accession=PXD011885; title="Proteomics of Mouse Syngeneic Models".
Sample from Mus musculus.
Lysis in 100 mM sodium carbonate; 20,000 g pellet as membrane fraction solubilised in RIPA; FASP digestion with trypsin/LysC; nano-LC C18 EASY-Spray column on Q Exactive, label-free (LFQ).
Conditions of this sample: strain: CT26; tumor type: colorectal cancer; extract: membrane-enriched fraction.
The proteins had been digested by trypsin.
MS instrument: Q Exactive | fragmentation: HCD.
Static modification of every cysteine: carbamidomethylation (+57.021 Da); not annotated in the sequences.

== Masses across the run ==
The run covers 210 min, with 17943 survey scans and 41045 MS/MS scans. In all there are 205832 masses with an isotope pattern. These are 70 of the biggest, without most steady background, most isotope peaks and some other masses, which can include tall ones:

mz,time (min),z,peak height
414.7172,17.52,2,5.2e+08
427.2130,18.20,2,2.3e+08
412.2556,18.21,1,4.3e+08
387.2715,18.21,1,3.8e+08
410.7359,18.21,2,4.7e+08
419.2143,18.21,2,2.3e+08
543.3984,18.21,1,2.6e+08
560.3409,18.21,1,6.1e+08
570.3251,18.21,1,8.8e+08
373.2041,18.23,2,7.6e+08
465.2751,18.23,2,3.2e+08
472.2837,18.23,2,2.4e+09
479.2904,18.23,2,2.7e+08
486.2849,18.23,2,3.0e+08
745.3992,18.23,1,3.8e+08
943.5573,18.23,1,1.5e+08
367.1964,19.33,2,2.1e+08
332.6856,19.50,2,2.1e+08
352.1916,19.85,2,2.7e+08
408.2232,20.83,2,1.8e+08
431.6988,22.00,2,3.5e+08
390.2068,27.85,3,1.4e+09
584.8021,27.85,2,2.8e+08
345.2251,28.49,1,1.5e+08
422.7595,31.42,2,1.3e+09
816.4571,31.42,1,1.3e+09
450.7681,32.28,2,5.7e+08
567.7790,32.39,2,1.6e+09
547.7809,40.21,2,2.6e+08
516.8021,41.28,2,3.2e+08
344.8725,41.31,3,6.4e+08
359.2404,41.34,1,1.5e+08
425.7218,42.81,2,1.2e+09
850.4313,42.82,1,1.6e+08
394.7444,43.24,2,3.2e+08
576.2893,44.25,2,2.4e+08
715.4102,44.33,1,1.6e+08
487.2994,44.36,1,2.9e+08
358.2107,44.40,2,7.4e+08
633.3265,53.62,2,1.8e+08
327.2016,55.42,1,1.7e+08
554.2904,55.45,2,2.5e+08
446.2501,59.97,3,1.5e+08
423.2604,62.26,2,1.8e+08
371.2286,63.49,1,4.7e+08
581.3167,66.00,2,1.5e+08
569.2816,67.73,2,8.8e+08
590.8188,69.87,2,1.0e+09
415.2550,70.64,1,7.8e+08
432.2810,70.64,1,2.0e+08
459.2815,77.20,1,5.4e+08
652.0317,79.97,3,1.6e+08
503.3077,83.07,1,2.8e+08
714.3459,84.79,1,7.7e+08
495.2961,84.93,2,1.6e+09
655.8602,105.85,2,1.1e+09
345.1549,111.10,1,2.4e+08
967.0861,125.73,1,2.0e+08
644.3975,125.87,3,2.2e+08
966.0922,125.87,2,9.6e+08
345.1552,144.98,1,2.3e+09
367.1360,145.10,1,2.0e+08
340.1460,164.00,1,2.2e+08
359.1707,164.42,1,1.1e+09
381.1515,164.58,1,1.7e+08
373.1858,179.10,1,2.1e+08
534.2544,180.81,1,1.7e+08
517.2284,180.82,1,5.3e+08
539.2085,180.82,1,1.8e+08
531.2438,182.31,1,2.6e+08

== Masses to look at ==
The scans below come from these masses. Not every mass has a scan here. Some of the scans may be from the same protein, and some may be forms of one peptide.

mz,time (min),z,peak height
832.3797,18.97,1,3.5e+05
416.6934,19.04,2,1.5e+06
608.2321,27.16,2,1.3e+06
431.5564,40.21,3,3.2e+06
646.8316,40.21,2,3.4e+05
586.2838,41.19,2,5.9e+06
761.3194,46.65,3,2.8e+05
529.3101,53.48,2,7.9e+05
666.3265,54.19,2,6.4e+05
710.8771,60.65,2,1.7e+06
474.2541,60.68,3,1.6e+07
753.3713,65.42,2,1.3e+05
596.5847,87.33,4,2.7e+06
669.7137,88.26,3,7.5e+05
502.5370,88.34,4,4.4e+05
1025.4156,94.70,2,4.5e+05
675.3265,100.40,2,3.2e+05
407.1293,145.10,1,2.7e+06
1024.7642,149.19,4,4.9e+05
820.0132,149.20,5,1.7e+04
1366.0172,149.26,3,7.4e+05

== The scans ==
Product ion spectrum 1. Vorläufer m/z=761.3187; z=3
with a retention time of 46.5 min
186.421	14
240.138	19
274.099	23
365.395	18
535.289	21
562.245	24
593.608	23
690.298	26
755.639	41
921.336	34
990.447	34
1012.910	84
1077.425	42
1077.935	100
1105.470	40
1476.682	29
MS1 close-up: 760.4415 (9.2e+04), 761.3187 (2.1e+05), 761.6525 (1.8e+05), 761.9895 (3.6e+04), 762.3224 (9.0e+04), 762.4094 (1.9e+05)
Hits:
- KEEEEEEEENRMSEEAER - tentative
Interpreted peaks:
b2-H2O	240.14
y11++	690.30
prec-NH3+++	755.64
y8-NH3	990.45
y16++	1012.91
y17++	1077.43
y17++ 13C	1077.94

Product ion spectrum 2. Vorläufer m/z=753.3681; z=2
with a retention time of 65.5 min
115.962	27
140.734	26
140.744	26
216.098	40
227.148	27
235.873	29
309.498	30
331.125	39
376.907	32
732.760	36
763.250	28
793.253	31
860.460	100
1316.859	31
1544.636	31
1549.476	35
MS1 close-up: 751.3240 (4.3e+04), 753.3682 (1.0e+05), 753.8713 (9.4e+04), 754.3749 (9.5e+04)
Hits:
- SQDSEVDSGIVIEK - tentative
Interpreted peaks:
b2	216.10
b3	331.13
y8	860.46

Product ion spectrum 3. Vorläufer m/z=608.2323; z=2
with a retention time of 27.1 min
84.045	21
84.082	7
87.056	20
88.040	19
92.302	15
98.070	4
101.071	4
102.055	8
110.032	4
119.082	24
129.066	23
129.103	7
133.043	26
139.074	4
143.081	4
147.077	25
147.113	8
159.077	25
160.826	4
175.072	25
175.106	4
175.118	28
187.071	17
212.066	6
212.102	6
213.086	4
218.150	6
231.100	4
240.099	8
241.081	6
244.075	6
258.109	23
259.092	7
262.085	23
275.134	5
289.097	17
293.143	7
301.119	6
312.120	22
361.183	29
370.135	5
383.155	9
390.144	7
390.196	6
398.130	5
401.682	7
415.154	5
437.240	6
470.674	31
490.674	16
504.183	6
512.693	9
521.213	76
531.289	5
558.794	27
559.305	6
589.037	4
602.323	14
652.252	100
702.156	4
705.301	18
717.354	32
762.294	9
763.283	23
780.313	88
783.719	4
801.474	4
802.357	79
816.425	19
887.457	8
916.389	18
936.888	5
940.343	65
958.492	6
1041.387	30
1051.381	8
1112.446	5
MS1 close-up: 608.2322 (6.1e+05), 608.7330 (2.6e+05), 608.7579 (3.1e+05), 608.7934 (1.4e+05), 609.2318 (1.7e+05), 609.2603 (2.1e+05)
Hits:
- SSTCQMCGER - firm
Interpreted peaks:
E-H2O immonium	84.05
Q immonium	101.07
E immonium	102.06
C(cam) immonium	133.04
a2	147.08
GE-CO internal	159.08
b2	175.07
y1	175.12
GE internal	187.07
TC-H2O internal	244.08
b3-H2O	258.11
TC internal	262.09
CQ internal	289.10
y3	361.18
TCQ internal	390.14
y7++	470.67
y4-NH3	504.18
y4	521.21
y5	652.25
y6-H2O	762.29
y6-NH3	763.28
y6	780.31
y7	940.34
y8	1041.39

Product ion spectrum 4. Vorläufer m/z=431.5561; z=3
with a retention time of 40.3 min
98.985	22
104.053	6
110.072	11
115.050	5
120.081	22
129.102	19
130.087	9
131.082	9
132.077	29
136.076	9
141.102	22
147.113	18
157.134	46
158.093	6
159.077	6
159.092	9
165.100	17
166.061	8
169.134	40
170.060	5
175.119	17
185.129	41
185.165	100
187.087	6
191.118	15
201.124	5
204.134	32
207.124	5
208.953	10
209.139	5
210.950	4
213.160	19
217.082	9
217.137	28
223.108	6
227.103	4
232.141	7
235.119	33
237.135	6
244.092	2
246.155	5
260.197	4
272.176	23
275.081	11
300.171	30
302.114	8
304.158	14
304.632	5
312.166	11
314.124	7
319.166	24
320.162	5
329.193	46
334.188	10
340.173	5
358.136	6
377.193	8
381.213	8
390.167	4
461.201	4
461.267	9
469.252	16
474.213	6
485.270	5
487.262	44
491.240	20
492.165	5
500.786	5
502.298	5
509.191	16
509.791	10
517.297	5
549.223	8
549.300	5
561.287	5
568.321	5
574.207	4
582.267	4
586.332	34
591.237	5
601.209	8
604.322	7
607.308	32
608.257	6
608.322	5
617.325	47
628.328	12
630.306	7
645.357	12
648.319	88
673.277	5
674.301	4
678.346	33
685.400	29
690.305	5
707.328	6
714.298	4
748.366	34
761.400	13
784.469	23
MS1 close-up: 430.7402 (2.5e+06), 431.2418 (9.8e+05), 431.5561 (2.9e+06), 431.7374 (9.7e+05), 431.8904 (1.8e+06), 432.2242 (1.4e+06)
Hits:
- NCPHVVVGTPGR - firm
Interpreted peaks:
H immonium	110.07
y1-NH3	158.09
y3++	165.10
y1	175.12
y2	232.14
b2	275.08
b5++	304.63
y3-NH3	312.17
y3	329.19
PHV internal	334.19
y9++	461.27
y5-H2O	469.25
y5	487.26
b4-NH3	492.17
y10-H2O++	500.79
b4	509.19
y10++	509.79
y6-H2O	568.32
y6	586.33
b5-NH3	591.24
b5	608.26
y7	685.40
b6-NH3	690.31
b6	707.33
y8	784.47

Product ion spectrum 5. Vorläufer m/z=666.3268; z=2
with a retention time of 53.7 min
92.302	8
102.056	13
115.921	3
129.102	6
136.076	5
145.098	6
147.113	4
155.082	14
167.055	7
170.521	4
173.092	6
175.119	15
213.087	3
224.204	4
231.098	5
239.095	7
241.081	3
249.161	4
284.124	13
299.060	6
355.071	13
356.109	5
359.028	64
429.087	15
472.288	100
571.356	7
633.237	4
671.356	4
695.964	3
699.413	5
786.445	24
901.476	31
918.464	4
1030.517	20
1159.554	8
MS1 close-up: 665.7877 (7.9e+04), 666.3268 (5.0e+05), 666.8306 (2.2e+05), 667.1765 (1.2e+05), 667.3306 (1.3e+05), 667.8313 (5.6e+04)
Hits:
- ATEEDSQVPSIR - firm
Interpreted peaks:
E immonium	102.06
a2	145.10
b2-H2O	155.08
b2	173.09
y1	175.12
TE-H2O internal	213.09
TE internal	231.10
b3-H2O	284.12
y4	472.29
y5	571.36
b6	633.24
y6	699.41
y7	786.45
y8	901.48
y9	1030.52
y10	1159.55

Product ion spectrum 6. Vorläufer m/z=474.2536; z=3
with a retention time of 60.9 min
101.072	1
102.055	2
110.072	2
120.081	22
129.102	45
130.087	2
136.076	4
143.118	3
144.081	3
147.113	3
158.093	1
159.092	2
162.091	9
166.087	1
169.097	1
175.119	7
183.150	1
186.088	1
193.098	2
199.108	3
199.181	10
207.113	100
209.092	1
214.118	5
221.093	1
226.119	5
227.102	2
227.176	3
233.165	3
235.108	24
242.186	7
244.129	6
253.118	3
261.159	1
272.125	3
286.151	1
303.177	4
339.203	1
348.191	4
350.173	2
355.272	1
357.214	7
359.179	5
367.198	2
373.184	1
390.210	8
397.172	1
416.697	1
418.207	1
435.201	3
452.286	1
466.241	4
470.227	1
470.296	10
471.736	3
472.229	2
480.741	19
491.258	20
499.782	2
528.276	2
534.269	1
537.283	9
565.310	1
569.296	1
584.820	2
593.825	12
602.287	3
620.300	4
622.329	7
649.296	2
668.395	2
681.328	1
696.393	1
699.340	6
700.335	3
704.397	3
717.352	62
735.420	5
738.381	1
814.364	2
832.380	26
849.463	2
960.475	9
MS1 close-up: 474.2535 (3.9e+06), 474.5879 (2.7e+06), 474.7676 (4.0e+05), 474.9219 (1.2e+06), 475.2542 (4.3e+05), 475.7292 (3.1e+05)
Hits:
- SFLLKDPETSQR - firm
Interpreted peaks:
Q immonium	101.07
E immonium	102.06
F immonium	120.08
y1-NH3	158.09
y1	175.12
PE-CO internal	199.11
LL-CO internal	199.18
a2	207.11
PE-H2O internal	209.09
PE internal	227.10
LL internal	227.18
FL-CO internal	233.17
b2	235.11
LK internal	242.19
KD internal	244.13
FL internal	261.16
y2-NH3	286.15
y2	303.18
b3	348.19
y6-H2O++	350.17
LLK internal	355.27
LKD internal	357.21
y6++	359.18
y3-NH3	373.18
y3	390.21
y7++	416.70
KDPE internal	470.23
LLKD internal	470.30
y8-H2O++	471.74
y8-NH3++	472.23
y8++	480.74
y4	491.26
y9-H2O++	528.28
y9++	537.28
y10-H2O++	584.82
y10++	593.83
y5-H2O	602.29
y5	620.30
y6-H2O	699.34
b6	704.40
y6	717.35
y7-H2O	814.36
y7	832.38
y8	960.48

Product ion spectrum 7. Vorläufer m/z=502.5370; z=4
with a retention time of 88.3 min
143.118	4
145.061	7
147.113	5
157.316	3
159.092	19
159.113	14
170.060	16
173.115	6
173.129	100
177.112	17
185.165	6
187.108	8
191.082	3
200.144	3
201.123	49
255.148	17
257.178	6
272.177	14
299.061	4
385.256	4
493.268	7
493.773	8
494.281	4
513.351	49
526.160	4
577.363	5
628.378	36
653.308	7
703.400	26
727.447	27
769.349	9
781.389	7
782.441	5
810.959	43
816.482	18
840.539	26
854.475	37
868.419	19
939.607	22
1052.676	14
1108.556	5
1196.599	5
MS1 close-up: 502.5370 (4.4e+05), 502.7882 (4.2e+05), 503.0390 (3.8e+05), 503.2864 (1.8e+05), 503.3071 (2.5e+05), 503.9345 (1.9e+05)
Hits:
- SLVSGGTDTHLVLVDLRPK - firm
Interpreted peaks:
SG internal	145.06
y1	147.11
VS-CO internal	159.11
a2	173.13
VS internal	187.11
b2	201.12
y4++	257.18
y4	513.35
y5	628.38
y6	727.45
y14++	782.44
y15++	810.96
y7	840.54
y16++	854.48
y8	939.61
y9	1052.68

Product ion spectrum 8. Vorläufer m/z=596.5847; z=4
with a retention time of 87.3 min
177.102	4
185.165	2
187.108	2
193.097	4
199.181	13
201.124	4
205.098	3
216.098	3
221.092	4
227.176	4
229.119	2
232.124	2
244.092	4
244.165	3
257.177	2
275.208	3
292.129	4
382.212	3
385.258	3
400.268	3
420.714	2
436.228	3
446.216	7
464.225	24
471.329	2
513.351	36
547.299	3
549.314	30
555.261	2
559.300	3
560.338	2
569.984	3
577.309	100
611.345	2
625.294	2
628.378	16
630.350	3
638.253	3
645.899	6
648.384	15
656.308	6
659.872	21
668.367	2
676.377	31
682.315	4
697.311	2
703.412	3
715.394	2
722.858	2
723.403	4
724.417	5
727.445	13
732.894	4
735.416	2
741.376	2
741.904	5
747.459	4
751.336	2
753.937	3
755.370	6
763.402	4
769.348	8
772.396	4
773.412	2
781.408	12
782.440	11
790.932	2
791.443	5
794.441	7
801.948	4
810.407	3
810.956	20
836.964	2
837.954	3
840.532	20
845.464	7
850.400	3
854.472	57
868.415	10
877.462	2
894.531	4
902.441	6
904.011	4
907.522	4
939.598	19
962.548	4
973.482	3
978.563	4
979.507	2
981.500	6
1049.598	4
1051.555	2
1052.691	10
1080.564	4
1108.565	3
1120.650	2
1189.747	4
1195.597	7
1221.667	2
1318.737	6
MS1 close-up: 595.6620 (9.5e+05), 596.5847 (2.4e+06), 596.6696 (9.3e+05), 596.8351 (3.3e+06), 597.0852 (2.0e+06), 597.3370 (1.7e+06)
Against scan 7, this peptide measures about 376.19 Da heavier. The peaks in common include that scan's y5, y6, y7, y8, y9, y14++, y15++ and y16++. Moved by the same mass: that scan's b2 to 577.31 (b5 here).
Hits:
- RGYSLVSGGTDTHLVLVDLRPK - firm
Interpreted peaks:
VS internal	187.11
GY-CO internal	193.10
SL internal	201.12
GGT internal	216.10
GY internal	221.09
DL internal	229.12
y2	244.17
y4++	257.18
b7++	382.21
y3	400.27
a4	436.23
b4-H2O	446.22
b4	464.23
y4	513.35
a5	549.31
b5-H2O	559.30
y16+++	569.98
b5	577.31
y5-NH3	611.35
y5	628.38
y11++	645.90
a6	648.38
b6	676.38
y12++	703.41
b14++	722.86
y6	727.45
y13++	753.94
b15++	772.40
y14++	782.44
y15-H2O++	801.95
y15++	810.96
y7	840.53
y16-H2O++	845.46
y16++	854.47
y17++	904.01
y8	939.60
y9	1052.69
y10	1189.75

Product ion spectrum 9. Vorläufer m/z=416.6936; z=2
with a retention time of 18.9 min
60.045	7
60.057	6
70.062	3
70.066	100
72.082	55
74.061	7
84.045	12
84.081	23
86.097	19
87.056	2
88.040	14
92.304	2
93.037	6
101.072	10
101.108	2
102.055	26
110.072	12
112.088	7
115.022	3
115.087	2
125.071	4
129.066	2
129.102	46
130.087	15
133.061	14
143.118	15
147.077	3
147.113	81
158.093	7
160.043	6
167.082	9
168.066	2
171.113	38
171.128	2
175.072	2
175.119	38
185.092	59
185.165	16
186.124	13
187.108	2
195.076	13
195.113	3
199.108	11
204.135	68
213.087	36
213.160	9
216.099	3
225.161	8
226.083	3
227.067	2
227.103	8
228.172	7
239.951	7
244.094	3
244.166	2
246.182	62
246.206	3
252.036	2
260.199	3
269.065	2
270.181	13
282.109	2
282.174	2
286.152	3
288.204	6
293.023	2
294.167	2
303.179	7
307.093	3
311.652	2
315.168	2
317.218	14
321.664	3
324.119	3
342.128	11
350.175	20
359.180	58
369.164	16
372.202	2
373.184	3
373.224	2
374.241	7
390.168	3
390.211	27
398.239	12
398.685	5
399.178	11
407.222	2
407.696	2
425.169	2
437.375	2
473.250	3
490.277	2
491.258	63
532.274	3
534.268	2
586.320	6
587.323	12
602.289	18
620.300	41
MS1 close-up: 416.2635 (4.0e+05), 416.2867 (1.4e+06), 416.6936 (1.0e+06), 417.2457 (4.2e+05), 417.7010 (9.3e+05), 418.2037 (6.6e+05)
Compared with scan 6, this peptide measures about 588.37 Da lighter. Shared peaks include scan 6's y1, y2, y3, y4, y5 and y6++.
Hits:
- DPETSQR - firm
Interpreted peaks:
S immonium	60.05
P immonium	70.07
T immonium	74.06
E-H2O immonium	84.05
a1	88.04
Q immonium	101.07
E immonium	102.06
R-NH3 immonium	112.09
y1-NH3	158.09
y1	175.12
a2	185.09
b2-H2O	195.08
b2	213.09
y2-NH3	286.15
y2	303.18
b3-H2O	324.12
b3	342.13
y6-H2O++	350.18
y6++	359.18
y3-H2O	372.20
y3-NH3	373.18
y3	390.21
b4-H2O	425.17
y4-H2O	473.25
y4	491.26
y5-H2O	602.29
y5	620.30

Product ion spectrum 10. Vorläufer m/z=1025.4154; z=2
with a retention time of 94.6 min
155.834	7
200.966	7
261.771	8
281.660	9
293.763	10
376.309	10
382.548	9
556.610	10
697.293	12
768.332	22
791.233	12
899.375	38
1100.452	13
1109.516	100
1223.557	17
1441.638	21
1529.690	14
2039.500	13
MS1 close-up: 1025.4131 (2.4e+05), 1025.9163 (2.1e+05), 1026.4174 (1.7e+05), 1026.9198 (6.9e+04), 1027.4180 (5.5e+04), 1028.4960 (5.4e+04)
Hits:
- ETMCSSMNPIMAQCFDK - good
Interpreted peaks:
y5	697.29
y6	768.33
y7	899.38
y9	1109.52
y10	1223.56
y12	1441.64

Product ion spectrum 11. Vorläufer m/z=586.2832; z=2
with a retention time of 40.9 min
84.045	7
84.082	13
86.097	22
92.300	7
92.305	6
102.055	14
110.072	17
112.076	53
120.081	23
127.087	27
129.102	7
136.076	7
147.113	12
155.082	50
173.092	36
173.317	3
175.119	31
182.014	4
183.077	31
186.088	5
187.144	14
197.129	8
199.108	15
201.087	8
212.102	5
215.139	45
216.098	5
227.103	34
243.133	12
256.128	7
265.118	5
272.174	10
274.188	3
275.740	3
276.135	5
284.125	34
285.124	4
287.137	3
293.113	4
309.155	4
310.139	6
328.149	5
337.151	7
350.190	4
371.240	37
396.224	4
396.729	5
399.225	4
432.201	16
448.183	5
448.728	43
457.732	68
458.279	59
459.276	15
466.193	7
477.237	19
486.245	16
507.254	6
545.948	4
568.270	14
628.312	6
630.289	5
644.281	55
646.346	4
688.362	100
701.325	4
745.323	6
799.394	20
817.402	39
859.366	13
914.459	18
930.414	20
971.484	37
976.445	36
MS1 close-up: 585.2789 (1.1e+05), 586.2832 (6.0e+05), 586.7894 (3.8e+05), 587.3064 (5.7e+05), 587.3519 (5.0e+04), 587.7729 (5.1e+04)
Hits:
- EAGPETESPVR - firm
Interpreted peaks:
E-H2O immonium	84.05
a1	102.06
GP-CO internal	127.09
GP internal	155.08
a2	173.09
y1	175.12
b2-H2O	183.08
PV internal	197.13
PE-CO internal	199.11
b2	201.09
PE internal	227.10
y2	274.19
GPE internal	284.13
PET-H2O internal	310.14
PET internal	328.15
b4-H2O	337.15
y3	371.24
y8-H2O++	448.73
y8++	457.73
y4	458.28
b5-H2O	466.19
y9-H2O++	477.24
y9++	486.25
y6	688.36
y7-H2O	799.39
y7	817.40
y8	914.46
y9	971.48

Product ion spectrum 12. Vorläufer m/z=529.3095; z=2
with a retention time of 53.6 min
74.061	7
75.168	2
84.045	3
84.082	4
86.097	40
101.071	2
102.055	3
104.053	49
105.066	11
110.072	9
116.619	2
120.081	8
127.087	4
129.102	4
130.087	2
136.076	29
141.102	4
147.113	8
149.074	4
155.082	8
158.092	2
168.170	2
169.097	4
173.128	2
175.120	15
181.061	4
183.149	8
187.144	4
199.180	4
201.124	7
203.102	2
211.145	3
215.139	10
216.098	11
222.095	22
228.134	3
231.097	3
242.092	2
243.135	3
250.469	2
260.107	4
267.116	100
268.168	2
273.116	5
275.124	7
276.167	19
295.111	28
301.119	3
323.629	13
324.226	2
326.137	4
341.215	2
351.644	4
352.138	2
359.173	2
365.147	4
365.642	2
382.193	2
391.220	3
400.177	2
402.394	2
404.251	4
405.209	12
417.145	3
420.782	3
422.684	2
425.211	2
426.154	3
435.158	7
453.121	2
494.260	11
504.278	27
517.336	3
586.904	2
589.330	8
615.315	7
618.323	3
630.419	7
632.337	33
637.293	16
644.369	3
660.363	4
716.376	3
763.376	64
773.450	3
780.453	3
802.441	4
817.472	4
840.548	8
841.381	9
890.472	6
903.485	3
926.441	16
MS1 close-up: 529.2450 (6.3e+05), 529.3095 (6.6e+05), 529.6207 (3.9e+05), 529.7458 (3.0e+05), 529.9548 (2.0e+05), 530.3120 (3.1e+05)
Hits: unidentified
Part of the spectrum fits: MYMQVETR/2 at m/z 529.24, with y1 175.12, y2 276.17, b2 295.11, y3 405.21, b3 426.15, y4 504.28, y5 632.34, y6 763.38, y7 926.44

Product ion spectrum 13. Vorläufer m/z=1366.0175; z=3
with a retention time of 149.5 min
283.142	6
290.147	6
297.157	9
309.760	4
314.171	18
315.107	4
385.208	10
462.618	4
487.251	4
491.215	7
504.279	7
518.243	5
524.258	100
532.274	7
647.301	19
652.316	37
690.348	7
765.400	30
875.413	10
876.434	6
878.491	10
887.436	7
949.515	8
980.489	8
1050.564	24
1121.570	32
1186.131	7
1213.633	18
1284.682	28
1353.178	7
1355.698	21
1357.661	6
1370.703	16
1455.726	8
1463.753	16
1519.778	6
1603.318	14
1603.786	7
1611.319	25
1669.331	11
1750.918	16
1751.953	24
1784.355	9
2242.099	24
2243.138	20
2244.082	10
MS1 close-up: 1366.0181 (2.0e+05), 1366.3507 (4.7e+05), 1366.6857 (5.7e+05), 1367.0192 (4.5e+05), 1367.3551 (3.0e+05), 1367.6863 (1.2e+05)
Hits:
- ALEAFDLDPAQWGVNVQPYSGSPANLAAYTALLQPHDR - good
Interpreted peaks:
PAN internal	283.14
y2	290.15
PAQ internal	297.16
b3	314.17
b4	385.21
FDLD internal	491.22
a5	504.28
y4	524.26
b5	532.27
b6	647.30
y5	652.32
y6	765.40
b8	875.41
y7	878.49
y8	949.52
y9	1050.56
y21++	1121.57
y10	1213.63
y11	1284.68
y12	1355.70
b12	1357.66
y30++	1611.32
y16	1750.92
y21	2242.10

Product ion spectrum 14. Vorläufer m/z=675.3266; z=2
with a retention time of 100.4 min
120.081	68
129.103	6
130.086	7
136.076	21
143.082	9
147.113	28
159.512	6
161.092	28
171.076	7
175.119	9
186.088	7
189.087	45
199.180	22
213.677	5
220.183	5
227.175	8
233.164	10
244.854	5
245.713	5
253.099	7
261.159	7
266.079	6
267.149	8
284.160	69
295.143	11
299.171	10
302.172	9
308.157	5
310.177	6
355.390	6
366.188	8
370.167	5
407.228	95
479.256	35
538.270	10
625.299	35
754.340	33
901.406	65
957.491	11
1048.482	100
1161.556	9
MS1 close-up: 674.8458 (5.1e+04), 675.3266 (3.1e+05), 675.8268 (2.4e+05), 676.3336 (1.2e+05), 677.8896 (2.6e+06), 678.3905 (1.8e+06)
Hits:
- TSIFFESMPYK - firm
Interpreted peaks:
F immonium	120.08
y1-H2O	129.10
y1-NH3	130.09
Y immonium	136.08
y1	147.11
a2	161.09
b2-H2O	171.08
b2	189.09
IF-CO internal	233.16
IF internal	261.16
FF-CO internal	267.15
b3-H2O	284.16
FF internal	295.14
b3	302.17
y2	310.18
y3	407.23
y4	538.27
y5	625.30
y6	754.34
y7	901.41
y8	1048.48
y9	1161.56

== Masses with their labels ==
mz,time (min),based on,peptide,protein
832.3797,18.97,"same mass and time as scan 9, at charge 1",DPETSQR,Shmt2
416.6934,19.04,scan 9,DPETSQR,Shmt2
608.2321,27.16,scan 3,SSTCQMCGER,Tspan31
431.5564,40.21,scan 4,NCPHVVVGTPGR,Ddx39a
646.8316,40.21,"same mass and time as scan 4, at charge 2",NCPHVVVGTPGR,Ddx39a
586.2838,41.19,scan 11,EAGPETESPVR,Fkbp11
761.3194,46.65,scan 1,KEEEEEEEENRMSEEAER (uncertain),"Fam177a1, if the peptide is right"
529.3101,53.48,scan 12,unlabelled,-
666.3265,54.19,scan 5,ATEEDSQVPSIR,Galnt1
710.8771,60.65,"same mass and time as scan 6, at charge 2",SFLLKDPETSQR,Shmt2
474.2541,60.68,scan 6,SFLLKDPETSQR,Shmt2
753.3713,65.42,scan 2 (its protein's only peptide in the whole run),SQDSEVDSGIVIEK (uncertain),"Tpcn1, if the peptide is right (rests on one peptide)"
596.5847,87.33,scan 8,RGYSLVSGGTDTHLVLVDLRPK,Shmt2
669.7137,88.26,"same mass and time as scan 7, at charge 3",SLVSGGTDTHLVLVDLRPK,Shmt2
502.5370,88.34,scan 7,SLVSGGTDTHLVLVDLRPK,Shmt2
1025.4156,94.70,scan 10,ETMCSSMNPIMAQCFDK,Myo1c
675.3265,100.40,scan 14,TSIFFESMPYK,Shmt2 (or a close relative)
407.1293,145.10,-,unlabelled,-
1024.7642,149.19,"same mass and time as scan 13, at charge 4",ALEAFDLDPAQWGVNVQPYSGSPANLAAYTALLQPHDR,Shmt2
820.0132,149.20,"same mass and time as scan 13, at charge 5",ALEAFDLDPAQWGVNVQPYSGSPANLAAYTALLQPHDR,Shmt2
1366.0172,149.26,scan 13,ALEAFDLDPAQWGVNVQPYSGSPANLAAYTALLQPHDR,Shmt2

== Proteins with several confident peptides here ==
- Scans 6, 7, 8, 9, 13 and 14: 6 peptides of Serine hydroxymethyltransferase, mitochondrial (Shmt2, Q9CZN7). These scans cover residues 123-160, 186-196, 368-389 and 470-481 of its 504 residues. 1 of the peptides could also come from a close relative.